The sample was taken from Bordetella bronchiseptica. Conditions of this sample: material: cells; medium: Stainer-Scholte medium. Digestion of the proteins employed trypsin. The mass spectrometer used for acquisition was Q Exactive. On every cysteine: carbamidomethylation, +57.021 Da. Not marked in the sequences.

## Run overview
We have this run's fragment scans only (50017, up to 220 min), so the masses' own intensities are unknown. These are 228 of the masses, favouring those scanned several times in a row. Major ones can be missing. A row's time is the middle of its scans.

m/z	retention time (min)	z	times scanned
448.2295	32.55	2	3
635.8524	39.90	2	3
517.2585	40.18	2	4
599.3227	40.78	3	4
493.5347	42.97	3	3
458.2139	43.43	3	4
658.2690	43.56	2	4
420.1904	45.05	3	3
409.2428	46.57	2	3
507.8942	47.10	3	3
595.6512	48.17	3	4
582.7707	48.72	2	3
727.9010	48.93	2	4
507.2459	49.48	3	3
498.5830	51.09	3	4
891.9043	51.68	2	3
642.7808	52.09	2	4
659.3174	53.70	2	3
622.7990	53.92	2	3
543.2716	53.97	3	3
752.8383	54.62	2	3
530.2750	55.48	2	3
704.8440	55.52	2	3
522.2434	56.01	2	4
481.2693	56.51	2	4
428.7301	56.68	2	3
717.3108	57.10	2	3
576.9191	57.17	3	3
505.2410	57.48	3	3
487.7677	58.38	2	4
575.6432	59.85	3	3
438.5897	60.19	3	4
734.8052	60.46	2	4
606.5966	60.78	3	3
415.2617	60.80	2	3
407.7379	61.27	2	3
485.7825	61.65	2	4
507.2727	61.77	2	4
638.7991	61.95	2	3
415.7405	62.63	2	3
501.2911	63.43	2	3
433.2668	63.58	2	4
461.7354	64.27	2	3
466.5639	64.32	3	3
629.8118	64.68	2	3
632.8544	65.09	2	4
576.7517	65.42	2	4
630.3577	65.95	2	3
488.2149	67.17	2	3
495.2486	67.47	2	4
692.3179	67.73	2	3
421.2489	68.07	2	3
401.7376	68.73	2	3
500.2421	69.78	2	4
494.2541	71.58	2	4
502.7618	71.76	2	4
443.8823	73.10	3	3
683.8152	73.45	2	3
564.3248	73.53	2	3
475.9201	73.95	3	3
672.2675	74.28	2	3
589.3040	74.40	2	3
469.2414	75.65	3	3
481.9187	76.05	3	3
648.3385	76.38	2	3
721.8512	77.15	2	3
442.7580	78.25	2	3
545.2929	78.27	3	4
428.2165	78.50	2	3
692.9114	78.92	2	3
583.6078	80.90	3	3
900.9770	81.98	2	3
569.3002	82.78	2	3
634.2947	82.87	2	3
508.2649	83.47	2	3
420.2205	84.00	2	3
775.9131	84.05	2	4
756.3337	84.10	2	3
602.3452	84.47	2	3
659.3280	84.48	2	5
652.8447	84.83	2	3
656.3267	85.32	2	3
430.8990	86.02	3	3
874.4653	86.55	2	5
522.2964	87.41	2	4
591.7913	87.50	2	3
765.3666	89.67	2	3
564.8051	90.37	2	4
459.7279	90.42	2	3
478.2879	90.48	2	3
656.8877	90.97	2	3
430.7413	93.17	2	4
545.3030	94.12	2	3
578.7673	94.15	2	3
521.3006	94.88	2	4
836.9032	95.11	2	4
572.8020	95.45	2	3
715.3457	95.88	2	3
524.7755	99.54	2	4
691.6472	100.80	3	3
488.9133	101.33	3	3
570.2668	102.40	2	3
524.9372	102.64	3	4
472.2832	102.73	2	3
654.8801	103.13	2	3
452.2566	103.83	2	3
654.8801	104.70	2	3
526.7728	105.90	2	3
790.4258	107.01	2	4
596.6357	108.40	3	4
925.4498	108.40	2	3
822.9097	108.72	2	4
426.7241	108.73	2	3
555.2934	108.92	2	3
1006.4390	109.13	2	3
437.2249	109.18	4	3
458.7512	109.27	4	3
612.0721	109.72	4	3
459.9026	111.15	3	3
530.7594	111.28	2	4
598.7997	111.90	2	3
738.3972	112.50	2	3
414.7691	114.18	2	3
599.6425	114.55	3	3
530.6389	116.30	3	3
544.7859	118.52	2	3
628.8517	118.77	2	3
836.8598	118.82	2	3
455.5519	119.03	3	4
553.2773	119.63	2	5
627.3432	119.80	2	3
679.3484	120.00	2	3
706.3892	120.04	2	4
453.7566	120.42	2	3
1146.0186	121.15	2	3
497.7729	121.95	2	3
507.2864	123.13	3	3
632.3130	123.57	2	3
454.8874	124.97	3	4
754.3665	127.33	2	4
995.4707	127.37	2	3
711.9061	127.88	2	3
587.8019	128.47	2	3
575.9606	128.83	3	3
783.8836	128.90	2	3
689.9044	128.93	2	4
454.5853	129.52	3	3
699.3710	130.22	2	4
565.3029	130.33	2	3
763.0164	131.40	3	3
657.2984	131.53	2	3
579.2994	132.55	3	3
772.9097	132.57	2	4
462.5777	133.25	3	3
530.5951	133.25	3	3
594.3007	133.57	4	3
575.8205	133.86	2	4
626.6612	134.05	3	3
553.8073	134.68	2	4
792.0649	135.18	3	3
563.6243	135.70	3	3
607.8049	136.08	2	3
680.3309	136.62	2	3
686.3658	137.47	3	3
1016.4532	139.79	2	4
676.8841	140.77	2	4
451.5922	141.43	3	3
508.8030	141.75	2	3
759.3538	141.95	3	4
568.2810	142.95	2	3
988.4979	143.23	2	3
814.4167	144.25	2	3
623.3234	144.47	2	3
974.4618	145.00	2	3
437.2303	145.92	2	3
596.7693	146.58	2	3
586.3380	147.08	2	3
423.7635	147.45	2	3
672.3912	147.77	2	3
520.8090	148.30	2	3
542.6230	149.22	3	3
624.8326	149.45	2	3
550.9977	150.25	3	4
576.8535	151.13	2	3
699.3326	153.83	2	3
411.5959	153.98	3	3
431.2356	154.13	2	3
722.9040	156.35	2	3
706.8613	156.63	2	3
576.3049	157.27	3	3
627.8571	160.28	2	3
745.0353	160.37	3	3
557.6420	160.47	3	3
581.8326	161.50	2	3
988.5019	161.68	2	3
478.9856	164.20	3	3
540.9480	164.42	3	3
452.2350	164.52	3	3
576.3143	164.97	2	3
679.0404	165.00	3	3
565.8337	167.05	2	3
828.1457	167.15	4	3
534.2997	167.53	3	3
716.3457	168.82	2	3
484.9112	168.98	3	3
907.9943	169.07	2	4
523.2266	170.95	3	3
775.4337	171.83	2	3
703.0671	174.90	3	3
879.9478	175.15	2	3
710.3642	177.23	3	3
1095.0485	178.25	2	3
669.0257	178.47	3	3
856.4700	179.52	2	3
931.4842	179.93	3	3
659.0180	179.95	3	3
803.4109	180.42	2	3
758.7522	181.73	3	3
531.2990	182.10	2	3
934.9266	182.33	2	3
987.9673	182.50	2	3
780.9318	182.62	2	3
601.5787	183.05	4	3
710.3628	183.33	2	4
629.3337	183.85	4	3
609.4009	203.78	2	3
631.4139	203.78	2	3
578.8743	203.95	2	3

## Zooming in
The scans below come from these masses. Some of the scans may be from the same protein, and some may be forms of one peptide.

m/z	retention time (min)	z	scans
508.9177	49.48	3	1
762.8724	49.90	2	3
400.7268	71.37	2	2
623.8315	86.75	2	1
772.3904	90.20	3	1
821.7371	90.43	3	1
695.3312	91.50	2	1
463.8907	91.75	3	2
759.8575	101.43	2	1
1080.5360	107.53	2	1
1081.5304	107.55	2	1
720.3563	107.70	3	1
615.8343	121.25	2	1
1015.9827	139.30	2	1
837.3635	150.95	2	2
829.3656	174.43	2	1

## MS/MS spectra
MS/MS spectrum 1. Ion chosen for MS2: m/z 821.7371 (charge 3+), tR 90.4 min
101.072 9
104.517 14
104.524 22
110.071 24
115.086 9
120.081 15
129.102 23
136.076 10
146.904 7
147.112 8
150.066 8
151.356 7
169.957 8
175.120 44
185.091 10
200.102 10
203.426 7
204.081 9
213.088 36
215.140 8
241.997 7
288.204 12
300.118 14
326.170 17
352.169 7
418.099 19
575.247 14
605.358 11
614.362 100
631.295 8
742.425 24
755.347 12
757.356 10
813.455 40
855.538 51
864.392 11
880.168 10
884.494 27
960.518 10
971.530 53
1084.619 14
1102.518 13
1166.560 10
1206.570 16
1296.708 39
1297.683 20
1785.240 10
Labelled peaks: 101.072 imm. Q, 175.120 y1, 185.091 int SP, 200.102 int AQ, 213.088 int PD, 288.204 y2, 300.118 int SPD, 326.170 int PDI, 575.247 b10-NH3++, 614.362 y6, 742.425 y7, 813.455 y8, 864.392 b7, 884.494 y9, 971.530 y10, 1084.619 y11, 1102.518 b10-CH4SO, 1296.708 y13
First choice: M[+15.9949]RKDETSNTSPDISAAQPASALR isolated at M+1, fairly high, 90%
Protein: L-2,4-diaminobutyric acid acetyltransferase (ectA, Q7WHI7)

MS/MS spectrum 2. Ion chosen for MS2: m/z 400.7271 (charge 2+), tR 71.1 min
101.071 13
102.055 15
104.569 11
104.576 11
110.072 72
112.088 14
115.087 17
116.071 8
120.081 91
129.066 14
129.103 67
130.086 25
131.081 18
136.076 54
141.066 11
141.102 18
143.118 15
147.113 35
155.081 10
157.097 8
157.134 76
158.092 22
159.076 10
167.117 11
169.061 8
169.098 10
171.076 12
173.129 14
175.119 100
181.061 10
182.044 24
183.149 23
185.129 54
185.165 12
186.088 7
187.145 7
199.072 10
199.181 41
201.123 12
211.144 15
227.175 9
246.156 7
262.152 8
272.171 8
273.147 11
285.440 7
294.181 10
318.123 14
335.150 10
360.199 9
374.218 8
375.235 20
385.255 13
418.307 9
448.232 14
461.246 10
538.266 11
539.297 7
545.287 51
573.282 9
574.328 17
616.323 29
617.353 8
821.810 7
Labelled peaks: 112.088 imm. R-NH3, 157.134 a2, 158.092 y1-NH3, 167.117 b2-H2O, 175.119 y1, 185.129 b2, 273.147 y4++, 318.123 y2-NH3, 335.150 y2, 448.232 y3, 545.287 y4, 616.323 y5
First choice: ALAPLCR, high, 98%
Protein: Thiamine-phosphate synthase (thiE, Q7WF72)

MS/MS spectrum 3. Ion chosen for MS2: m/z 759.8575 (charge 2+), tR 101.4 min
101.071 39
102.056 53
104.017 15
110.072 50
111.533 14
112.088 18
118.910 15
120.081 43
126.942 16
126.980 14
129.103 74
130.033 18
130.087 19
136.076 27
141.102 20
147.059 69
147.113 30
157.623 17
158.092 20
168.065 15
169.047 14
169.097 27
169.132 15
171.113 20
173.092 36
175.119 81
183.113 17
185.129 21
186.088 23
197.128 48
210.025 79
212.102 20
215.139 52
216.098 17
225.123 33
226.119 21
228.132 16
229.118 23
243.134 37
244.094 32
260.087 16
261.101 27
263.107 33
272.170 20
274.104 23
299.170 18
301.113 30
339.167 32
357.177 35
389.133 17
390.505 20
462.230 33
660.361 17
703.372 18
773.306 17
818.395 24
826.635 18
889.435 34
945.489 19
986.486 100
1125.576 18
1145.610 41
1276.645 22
Labelled peaks: -
First choice: no reliable match

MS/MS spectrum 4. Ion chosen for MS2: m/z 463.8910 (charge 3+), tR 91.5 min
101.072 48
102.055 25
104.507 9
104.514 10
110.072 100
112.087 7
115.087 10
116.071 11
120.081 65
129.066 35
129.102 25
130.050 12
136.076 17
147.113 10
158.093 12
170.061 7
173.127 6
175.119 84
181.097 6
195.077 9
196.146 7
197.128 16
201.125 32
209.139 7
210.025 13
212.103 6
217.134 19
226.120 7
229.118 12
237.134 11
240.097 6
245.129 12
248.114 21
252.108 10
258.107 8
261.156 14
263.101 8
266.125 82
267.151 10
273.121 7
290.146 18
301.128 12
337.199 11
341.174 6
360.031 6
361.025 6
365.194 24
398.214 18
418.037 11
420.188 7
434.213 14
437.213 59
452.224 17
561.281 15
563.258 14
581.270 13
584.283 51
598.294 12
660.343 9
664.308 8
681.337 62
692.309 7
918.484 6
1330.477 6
Labelled peaks: 101.072 a2, 102.055 imm. E, 110.072 imm. H, 112.087 imm. R-NH3, 120.081 imm. F, 129.066 b2, 158.093 y1-NH3, 175.119 y1, 209.139 int HV-CO, 217.134 int PF-CO, 226.120 int QP, 237.134 int HV, 240.097 int EQ-H2O, 245.129 int PF, 248.114 b3-H2O, 258.107 int EQ, 263.101 int FD, 266.125 b3, 273.121 y2-NH3, 290.146 y2, 337.199 a4, 341.174 y5++, 365.194 b4, 420.188 y3-NH3, 434.213 b5-H2O, 437.213 y3, 452.224 b5, 563.258 b6-H2O, 581.270 b6, 584.283 y4, 664.308 y5-NH3, 681.337 y5, 692.309 b7-NH3
First choice: GAHVSEQPFFDR, high, 99%
Protein: L-2,4-diaminobutyric acid acetyltransferase (ectA, Q7WHI7)

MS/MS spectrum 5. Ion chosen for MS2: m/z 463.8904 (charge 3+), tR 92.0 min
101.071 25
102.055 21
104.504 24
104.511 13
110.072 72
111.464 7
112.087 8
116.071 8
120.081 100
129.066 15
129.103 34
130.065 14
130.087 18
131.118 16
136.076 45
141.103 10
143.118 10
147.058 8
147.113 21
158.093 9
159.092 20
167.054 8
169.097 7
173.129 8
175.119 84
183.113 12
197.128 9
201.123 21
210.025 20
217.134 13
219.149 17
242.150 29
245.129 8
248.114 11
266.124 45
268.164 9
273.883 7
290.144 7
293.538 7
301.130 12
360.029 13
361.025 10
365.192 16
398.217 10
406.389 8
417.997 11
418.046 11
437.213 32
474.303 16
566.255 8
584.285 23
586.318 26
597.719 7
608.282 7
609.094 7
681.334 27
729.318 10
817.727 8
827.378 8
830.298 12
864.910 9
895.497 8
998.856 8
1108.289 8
Same precursor as scan 4. Recurring here: scan 4's b2, b3, b4, y1, y2, y3, y4 and y5.
Labelled peaks: 101.071 a2, 102.055 imm. E, 110.072 imm. H, 112.087 imm. R-NH3, 120.081 imm. F, 129.066 b2, 158.093 y1-NH3, 175.119 y1, 217.134 int PF-CO, 245.129 int PF, 248.114 b3-H2O, 266.124 b3, 290.144 y2, 365.192 b4, 437.213 y3, 584.285 y4, 608.282 b11++, 681.334 y5
First choice: GAHVSEQPFFDR, high, 99%
Protein: L-2,4-diaminobutyric acid acetyltransferase (ectA, Q7WHI7)

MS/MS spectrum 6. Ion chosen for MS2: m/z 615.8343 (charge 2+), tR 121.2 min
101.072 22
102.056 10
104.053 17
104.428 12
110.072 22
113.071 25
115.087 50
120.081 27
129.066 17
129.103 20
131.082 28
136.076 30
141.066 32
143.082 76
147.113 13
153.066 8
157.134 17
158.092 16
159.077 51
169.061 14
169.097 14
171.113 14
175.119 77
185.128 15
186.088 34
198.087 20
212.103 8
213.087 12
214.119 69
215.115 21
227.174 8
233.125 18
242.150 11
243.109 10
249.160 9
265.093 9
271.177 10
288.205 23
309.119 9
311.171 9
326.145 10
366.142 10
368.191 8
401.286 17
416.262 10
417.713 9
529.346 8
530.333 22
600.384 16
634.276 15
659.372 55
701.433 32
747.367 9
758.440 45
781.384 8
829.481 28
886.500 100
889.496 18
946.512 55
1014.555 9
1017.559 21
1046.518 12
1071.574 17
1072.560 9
Labelled peaks: 101.072 imm. Q, 104.053 imm. M, 115.087 a2, 143.082 b2, 158.092 y1-NH3, 175.119 y1, 186.088 int AGG, 214.119 b3, 271.177 y2-NH3, 288.205 y2, 416.262 y3, 529.346 y4, 600.384 y5, 701.433 y6, 889.496 y8, 946.512 y9, 1017.559 y10, 1071.574 y11-NH3
First choice: AAAAGGMTALQLR, high, 99%
Protein: Thiamine-phosphate synthase (thiE, Q7WF72)
Probable second peptide in the scan: GTGQGAVEEILR (2+, m/z 615.33): 159.077 b2, 401.286 y3, 530.333 y4, 659.372 y5, 758.440 y6, 829.481 y7, 886.500 y8, 1014.555 y9

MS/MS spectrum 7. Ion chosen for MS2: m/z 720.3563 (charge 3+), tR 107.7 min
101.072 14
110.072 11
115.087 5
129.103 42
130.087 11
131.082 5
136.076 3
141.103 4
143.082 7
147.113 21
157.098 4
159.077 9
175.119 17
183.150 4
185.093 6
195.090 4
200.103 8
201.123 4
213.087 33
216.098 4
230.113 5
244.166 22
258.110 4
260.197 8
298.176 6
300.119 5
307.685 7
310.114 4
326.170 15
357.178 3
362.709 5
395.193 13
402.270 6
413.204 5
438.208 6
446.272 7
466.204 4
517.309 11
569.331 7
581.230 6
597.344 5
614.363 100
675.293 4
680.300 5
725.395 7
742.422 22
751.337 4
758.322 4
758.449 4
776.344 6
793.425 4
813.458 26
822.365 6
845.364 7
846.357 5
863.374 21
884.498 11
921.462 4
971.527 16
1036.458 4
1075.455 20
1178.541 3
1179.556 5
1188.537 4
Labelled peaks: 101.072 imm. Q, 115.087 int AA-CO, 131.082 int SA-CO, 143.082 int AA, 159.077 int SA, 175.119 y1, 185.093 int SP, 200.103 int AQ, 201.123 int IS, 213.087 int PD, 216.098 int NT, 230.113 int SAA, 300.119 int SPD, 307.685 y6++, 326.170 int PDI, 362.709 y7-H2O++, 413.204 int SPDI, 446.272 y4, 517.309 y5, 614.363 y6, 675.293 b6, 725.395 y7-NH3, 742.422 y7, 776.344 b7, 813.458 y8, 845.364 b8-H2O, 863.374 b8, 884.498 y9, 971.527 y10, 1075.455 b10, 1188.537 b11
First choice: KDETSNTSPDISAAQPASALR, high, 99%
Protein: L-2,4-diaminobutyric acid acetyltransferase (ectA, Q7WHI7)
Probable second peptide in the scan: GVDGHDVAAVDAAIK (2+, m/z 719.37): 147.113 y1, 157.098 b2, 260.197 y2, 402.270 y4, 466.204 b5, 581.230 b6, 680.300 b7, 751.337 b8, 1178.541 b13

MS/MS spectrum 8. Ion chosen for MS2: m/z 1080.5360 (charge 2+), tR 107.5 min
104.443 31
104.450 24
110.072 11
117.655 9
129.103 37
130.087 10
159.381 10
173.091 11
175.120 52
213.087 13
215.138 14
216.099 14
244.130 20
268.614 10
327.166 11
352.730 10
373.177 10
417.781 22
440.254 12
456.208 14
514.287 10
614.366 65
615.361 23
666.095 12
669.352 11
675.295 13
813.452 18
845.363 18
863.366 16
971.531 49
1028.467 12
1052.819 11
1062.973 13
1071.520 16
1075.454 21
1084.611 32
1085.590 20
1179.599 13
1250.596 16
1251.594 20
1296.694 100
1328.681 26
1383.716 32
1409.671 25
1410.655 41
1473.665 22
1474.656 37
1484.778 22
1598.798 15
Labelled peaks: 175.120 y1, 213.087 int PD, 216.099 int NT, 244.130 b2, 327.166 int PASA, 373.177 b3, 440.254 int PASAL, 456.208 b4-H2O, 614.366 y6, 675.295 b6, 813.452 y8, 845.363 b8-H2O, 863.366 b8, 971.531 y10, 1071.520 parent-NH3++, 1075.454 b10, 1084.611 y11, 1296.694 y13, 1383.716 y14, 1484.778 y15, 1598.798 y16
First choice: KDETSNTSPDISAAQPASALR isolated at M+1, high, 99%
Protein: L-2,4-diaminobutyric acid acetyltransferase (ectA, Q7WHI7)

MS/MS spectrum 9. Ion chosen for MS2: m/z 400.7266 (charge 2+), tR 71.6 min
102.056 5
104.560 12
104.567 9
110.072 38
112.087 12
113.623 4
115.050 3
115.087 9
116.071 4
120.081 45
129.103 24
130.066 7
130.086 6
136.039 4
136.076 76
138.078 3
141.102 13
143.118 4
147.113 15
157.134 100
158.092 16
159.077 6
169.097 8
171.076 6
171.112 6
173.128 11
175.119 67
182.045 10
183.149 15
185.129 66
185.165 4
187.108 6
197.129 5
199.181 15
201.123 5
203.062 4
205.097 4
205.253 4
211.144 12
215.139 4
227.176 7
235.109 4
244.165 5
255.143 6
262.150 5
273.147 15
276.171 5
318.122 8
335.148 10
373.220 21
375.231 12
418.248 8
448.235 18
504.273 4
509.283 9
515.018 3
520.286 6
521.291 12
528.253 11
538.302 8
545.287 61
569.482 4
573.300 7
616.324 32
Same precursor as scan 2. Shared peaks include scan 2's b2, y1, y2, y3, y4, y4++ and y5.
Labelled peaks: 112.087 imm. R-NH3, 141.102 int AP-CO, 157.134 a2, 158.092 y1-NH3, 169.097 int AP, 175.119 y1, 183.149 int PL-CO, 185.129 b2, 211.144 int PL, 273.147 y4++, 318.122 y2-NH3, 335.148 y2, 448.235 y3, 545.287 y4, 616.324 y5
First choice: ALAPLCR, high, 98%
Protein: Thiamine-phosphate synthase (thiE, Q7WF72)

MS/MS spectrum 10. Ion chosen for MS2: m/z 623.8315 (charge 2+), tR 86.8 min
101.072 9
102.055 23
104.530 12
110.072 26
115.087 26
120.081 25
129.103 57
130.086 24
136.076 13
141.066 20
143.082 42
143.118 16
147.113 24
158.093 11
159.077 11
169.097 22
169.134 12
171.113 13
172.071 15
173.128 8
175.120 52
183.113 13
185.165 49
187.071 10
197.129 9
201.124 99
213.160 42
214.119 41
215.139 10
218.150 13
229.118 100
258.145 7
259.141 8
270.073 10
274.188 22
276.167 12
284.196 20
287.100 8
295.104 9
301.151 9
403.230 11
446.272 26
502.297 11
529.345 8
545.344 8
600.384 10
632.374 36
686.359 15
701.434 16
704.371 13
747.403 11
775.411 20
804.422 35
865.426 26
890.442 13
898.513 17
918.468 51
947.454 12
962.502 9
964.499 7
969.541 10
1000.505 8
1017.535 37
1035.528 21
Compared with scan 6, this peptide measures about 15.99 Da heavier. Recurring here: that scan's b2, b3, y1, y4, y5 and y6. Moved by the same mass: that scan's y9 to 962.502.
Labelled peaks: 101.072 imm. Q, 115.087 a2, 143.082 b2, 158.093 y1-NH3, 175.120 y1, 214.119 b3, 529.345 y4, 600.384 y5, 701.434 y6, 898.513 y9-CH4SO, 962.502 y9
First choice: AAAAGGM[+15.9949]TALQLR, high, 99%
Protein: Thiamine-phosphate synthase (thiE, Q7WF72)

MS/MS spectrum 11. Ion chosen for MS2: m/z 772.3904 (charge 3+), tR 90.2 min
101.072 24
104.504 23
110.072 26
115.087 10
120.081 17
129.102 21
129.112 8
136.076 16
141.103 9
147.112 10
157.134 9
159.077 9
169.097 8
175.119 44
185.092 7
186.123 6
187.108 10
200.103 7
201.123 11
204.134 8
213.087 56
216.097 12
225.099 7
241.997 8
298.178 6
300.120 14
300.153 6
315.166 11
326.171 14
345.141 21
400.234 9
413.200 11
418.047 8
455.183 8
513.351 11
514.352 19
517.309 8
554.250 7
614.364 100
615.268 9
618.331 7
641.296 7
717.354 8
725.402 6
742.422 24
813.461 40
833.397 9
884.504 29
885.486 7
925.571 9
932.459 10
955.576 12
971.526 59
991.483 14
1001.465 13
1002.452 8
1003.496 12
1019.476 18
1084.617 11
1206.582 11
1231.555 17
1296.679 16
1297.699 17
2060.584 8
Against scan 7, the neutral mass is about 156.10 Da heavier. The peaks in common include scan 7's y1, y5, y6, y7, y8, y9 and y10. Shifted by that mass: that scan's b8 to 1019.476 (b9 here), b10 to 1231.555 (b11 here).
Labelled peaks: 101.072 imm. Q, 129.112 a1, 141.103 int PA-CO, 159.077 int SA, 169.097 int PA, 175.119 y1, 185.092 int SP, 200.103 int AQ, 201.123 int IS, 213.087 int PD, 216.097 int NT, 300.120 int SPD, 326.171 int PDI, 400.234 b3, 517.309 y5, 614.364 y6, 717.354 b6, 725.402 y7-NH3, 742.422 y7, 813.461 y8, 884.504 y9, 971.526 y10, 991.483 a9, 1001.465 b9-H2O, 1002.452 b9-NH3, 1019.476 b9, 1084.617 y11, 1231.555 b11, 1296.679 y13
First choice: RKDETSNTSPDISAAQPASALR, high, 99%
Protein: L-2,4-diaminobutyric acid acetyltransferase (ectA, Q7WHI7)

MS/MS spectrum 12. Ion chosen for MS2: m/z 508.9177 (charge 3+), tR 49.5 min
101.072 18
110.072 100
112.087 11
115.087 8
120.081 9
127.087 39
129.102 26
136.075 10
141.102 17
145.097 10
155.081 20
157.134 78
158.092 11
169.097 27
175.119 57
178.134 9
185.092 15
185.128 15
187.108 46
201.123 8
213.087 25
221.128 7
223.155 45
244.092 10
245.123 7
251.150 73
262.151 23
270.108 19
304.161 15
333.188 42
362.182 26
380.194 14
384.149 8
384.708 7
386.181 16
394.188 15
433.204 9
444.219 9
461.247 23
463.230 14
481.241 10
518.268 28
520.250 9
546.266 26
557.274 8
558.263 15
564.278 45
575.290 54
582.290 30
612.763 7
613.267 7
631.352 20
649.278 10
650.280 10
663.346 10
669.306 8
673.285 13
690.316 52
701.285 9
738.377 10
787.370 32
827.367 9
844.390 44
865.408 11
Labelled peaks: 101.072 imm. Q, 110.072 imm. H, 112.087 imm. R-NH3, 127.087 int GP-CO, 155.081 int GP, 158.092 y1-NH3, 175.119 y1, 185.092 int PD-CO, 201.123 int TV, 213.087 int PD, 223.155 a2, 245.123 y2-NH3, 251.150 b2, 262.151 y2, 270.108 int GPD, 333.188 y3, 362.182 b3-H2O, 380.194 b3, 384.149 int GPDN, 394.188 y7++, 444.219 y4-NH3, 461.247 y4, 463.230 b4-H2O, 481.241 b4, 557.274 y5-H2O, 558.263 y5-NH3, 564.278 b5-H2O, 575.290 y5, 582.290 b5, 663.346 b6-H2O, 673.285 y6-NH3, 690.316 y6, 738.377 b7, 787.370 y7, 827.367 y8-NH3, 844.390 y8
First choice: HLETTVGPDNQASR, high, 99%
Protein: L-2,4-diaminobutyric acid acetyltransferase (ectA, Q7WHI7)

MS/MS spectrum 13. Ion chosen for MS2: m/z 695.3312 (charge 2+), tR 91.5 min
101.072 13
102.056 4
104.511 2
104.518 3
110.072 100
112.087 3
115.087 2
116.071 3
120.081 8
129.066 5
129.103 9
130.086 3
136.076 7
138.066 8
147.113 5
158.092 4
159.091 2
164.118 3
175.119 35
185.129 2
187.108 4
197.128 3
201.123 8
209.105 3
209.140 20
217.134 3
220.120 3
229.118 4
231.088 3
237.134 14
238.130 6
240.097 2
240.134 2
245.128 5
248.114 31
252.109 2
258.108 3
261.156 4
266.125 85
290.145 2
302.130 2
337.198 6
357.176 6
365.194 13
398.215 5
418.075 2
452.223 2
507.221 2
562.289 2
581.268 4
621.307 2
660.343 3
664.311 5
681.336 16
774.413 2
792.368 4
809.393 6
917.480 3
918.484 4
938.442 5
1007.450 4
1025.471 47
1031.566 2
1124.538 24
Same neutral mass as scan 5, at another charge. Shared peaks include scan 5's b2, b3, b4, y1, y2 and y5.
Labelled peaks: 101.072 a2, 102.056 imm. E, 110.072 imm. H, 112.087 imm. R-NH3, 120.081 imm. F, 129.066 b2, 158.092 y1-NH3, 175.119 y1, 187.108 int VS, 209.105 int AH, 209.140 int HV-CO, 217.134 int PF-CO, 237.134 int HV, 238.130 a3, 240.097 int EQ-H2O, 245.128 int PF, 248.114 b3-H2O, 258.108 int EQ, 266.125 b3, 290.145 y2, 337.198 a4, 365.194 b4, 452.223 b5, 507.221 int PFFD, 581.268 b6, 664.311 y5-NH3, 681.336 y5, 792.368 y6-NH3, 809.393 y6, 938.442 y7, 1007.450 y8-H2O, 1025.471 y8, 1124.538 y9
First choice: GAHVSEQPFFDR, high, 99%
Protein: L-2,4-diaminobutyric acid acetyltransferase (ectA, Q7WHI7)
Probable second peptide in the scan: VEQLGSIVYHNK (2+, m/z 693.87): 147.113 y1, 229.118 b2, 261.156 y2, 357.176 b3, 398.215 y3, 660.343 y5, 917.480 y8

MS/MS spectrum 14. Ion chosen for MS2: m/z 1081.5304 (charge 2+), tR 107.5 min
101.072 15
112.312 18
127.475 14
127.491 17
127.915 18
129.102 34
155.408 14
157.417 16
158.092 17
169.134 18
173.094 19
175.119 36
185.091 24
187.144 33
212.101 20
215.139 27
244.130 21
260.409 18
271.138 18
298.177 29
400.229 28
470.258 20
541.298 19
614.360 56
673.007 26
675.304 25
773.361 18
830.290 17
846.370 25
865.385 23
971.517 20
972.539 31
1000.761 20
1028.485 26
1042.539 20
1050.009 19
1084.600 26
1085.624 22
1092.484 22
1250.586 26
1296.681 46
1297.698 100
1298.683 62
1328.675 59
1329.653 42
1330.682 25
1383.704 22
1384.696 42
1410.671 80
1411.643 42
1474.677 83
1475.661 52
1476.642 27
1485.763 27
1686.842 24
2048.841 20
Labelled peaks: 101.072 imm. Q, 158.092 y1-NH3, 175.119 y1, 244.130 b2, 614.360 y6, 971.517 y10, 1084.600 y11, 1296.681 y13, 1383.704 y14, 1384.696 y14 isotope, 1686.842 y17
First choice: KDETSN[+0.9840]TSPDISAAQPASALR isolated at M+2, low, 55% or KDETSNTSPDISAAQPASALR isolated at M+3, very low, 35%
The extra dalton could be deamidation or an isotope peak.
Protein: L-2,4-diaminobutyric acid acetyltransferase (ectA, Q7WHI7)

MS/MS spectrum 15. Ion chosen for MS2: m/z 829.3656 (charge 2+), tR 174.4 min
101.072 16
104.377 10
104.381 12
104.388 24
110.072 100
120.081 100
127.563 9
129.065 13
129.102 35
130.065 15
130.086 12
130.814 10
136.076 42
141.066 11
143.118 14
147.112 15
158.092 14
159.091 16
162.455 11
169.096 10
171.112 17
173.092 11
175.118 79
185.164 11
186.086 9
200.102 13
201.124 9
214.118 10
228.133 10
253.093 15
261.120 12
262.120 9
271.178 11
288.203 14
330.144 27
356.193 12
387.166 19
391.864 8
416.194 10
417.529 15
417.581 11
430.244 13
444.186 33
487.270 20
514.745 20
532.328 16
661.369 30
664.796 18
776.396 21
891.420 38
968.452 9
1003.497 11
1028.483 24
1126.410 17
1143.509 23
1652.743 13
Labelled peaks: 101.072 imm. Q, 110.072 imm. H, 120.081 imm. F, 129.065 int GA, 158.092 y1-NH3, 175.118 y1, 186.086 int GGA, 253.093 int DH, 262.120 int FGG, 271.178 y2-NH3, 288.203 y2, 330.144 b3, 387.166 b4, 416.194 a5, 444.186 b5, 514.745 y8++, 532.328 y4, 661.369 y5, 664.796 y12++, 776.396 y6, 891.420 y7, 1028.483 y8, 1126.410 b11, 1143.509 y9
First choice: [-17.0265]-QAFGGADHDDEMLLR, high, 99%
Protein: L-2,4-diaminobutyric acid acetyltransferase (ectA, Q7WHI7)

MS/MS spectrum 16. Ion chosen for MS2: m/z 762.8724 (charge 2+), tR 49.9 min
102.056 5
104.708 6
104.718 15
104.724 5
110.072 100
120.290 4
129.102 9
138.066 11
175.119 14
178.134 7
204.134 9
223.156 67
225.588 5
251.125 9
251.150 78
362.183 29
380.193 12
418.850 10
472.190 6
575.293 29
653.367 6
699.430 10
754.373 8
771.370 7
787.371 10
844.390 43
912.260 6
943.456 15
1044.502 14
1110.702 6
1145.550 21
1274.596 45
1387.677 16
The same neutral mass as scan 12, in a different charge state and at about the same time. Shared peaks include that scan's b2, b3, y1, y5, y7 and y8.
Labelled peaks: 102.056 imm. E, 110.072 imm. H, 175.119 y1, 223.156 a2, 251.150 b2, 362.183 b3-H2O, 380.193 b3, 575.293 y5, 754.373 parent-NH3++, 787.371 y7, 844.390 y8, 943.456 y9, 1044.502 y10, 1145.550 y11, 1274.596 y12, 1387.677 y13
First choice: HLETTVGPDNQASR, high, 99%
Protein: L-2,4-diaminobutyric acid acetyltransferase (ectA, Q7WHI7)

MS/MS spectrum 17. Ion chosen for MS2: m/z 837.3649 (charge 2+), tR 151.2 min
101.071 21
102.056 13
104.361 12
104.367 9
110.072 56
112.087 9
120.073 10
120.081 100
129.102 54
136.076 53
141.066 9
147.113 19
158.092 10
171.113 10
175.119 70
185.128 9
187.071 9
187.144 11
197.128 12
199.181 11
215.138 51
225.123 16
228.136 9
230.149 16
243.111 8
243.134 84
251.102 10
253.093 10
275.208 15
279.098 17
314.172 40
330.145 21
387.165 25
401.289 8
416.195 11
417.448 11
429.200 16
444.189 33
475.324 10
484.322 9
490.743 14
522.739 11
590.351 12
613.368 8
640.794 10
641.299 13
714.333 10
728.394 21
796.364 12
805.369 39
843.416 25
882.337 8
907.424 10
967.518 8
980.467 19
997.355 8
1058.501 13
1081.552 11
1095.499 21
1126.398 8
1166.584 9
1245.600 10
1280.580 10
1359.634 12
Against scan 15, the neutral mass is about 16.00 Da heavier. Shared peaks include that scan's b3, b4, b5, b11 and y1. Moved by the same mass, divided by the ion's charge: that scan's y7 to 907.424, y8++ to 522.739.
Labelled peaks: 101.071 imm. Q, 102.056 imm. E, 110.072 imm. H, 112.087 imm. R-NH3, 120.081 imm. F, 158.092 y1-NH3, 175.119 y1, 330.145 b3, 387.165 b4, 401.289 y3, 416.195 a5, 444.189 b5, 484.322 y4-CH4SO, 490.743 y8-CH4SO++, 522.739 y8++, 613.368 y5-CH4SO, 728.394 y6-CH4SO, 805.369 parent-CH4SO++, 843.416 y7-CH4SO, 882.337 b9, 907.424 y7, 997.355 b10, 1095.499 y9-CH4SO, 1126.398 b11, 1280.580 y12-CH4SO
First choice: [-17.0265]-QAFGGADHDDEM[+15.9949]LLR, high, 99%
Protein: L-2,4-diaminobutyric acid acetyltransferase (ectA, Q7WHI7)

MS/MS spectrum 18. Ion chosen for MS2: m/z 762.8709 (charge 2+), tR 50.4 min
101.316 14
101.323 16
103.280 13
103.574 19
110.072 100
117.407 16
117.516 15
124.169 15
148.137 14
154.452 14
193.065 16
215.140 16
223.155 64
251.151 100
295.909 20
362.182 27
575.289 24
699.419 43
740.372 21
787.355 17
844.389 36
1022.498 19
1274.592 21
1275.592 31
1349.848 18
Same precursor as scan 16. Shared peaks include scan 16's b2, y5, y8 and y12.
Labelled peaks: 110.072 imm. H, 223.155 a2, 251.151 b2, 362.182 b3-H2O, 575.289 y5, 844.389 y8, 1274.592 y12, 1275.592 y12 isotope
First choice: HLETTVGPDNQASR, fairly high, 90%
Protein: L-2,4-diaminobutyric acid acetyltransferase (ectA, Q7WHI7)

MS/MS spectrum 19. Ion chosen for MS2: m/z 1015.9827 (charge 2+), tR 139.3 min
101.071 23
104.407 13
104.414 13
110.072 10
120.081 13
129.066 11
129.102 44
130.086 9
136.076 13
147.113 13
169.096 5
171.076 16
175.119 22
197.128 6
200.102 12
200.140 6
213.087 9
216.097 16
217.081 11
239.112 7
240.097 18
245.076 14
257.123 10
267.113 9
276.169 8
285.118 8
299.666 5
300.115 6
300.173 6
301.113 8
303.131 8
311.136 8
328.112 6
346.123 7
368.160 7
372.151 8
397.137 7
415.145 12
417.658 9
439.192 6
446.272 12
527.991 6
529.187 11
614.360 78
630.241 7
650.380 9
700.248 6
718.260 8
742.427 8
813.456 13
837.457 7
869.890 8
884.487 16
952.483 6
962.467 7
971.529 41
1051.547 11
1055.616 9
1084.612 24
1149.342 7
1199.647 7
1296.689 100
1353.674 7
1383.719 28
Against scan 7, the neutral mass is about 128.10 Da lighter. The peaks in common include that scan's y1, y4, y6, y7, y8, y9 and y10.
Labelled peaks: 101.071 imm. Q, 169.096 int PA, 175.119 y1, 200.102 int AQ, 213.087 int PD, 216.097 int NT, 217.081 a2, 245.076 b2, 285.118 int TSN-H2O, 303.131 int TSN, 328.112 b3-H2O, 346.123 b3, 415.145 b4-H2O, 446.272 y4, 529.187 b5-H2O, 614.360 y6, 630.241 b6-H2O, 718.260 b7-NH3, 742.427 y7, 813.456 y8, 884.487 y9, 971.529 y10, 1084.612 y11, 1199.647 y12, 1296.689 y13, 1383.719 y14
First choice: DETSNTSPDISAAQPASALR, high, 99%
Protein: L-2,4-diaminobutyric acid acetyltransferase (ectA, Q7WHI7)

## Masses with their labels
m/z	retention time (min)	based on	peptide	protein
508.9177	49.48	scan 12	HLETTVGPDNQASR	ectA
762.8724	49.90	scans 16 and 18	HLETTVGPDNQASR	ectA
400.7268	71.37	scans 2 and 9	ALAPLCR	thiE
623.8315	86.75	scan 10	AAAAGGM[+15.9949]TALQLR	thiE
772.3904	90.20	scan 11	RKDETSNTSPDISAAQPASALR	ectA
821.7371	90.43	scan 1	M[+15.9949]RKDETSNTSPDISAAQPASALR isolated at M+1	ectA
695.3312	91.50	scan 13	GAHVSEQPFFDR	ectA
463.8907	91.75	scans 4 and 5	GAHVSEQPFFDR	ectA
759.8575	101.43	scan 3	unlabelled	-
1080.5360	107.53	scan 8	KDETSNTSPDISAAQPASALR isolated at M+1	ectA
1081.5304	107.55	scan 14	KDETSN[+0.9840]TSPDISAAQPASALR isolated at M+2 (uncertain)	ectA
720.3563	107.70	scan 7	KDETSNTSPDISAAQPASALR	ectA
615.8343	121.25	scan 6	AAAAGGMTALQLR	thiE
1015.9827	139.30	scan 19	DETSNTSPDISAAQPASALR	ectA
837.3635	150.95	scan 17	[-17.0265]-QAFGGADHDDEM[+15.9949]LLR	ectA
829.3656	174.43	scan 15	[-17.0265]-QAFGGADHDDEMLLR	ectA

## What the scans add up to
- Scans 1, 4, 5, 7, 8, 11, 12, 13, 14, 15, 16, 17, 18 and 19: 7 peptides of L-2,4-diaminobutyric acid acetyltransferase (ectA, Q7WHI7). These scans cover residues 1-23, 127-140 and 151-177 of its 186 residues.
- Scans 2, 6, 9 and 10: 2 peptides of Thiamine-phosphate synthase (thiE, Q7WF72). These scans cover residues 29-41 and 56-62 of its 217 residues.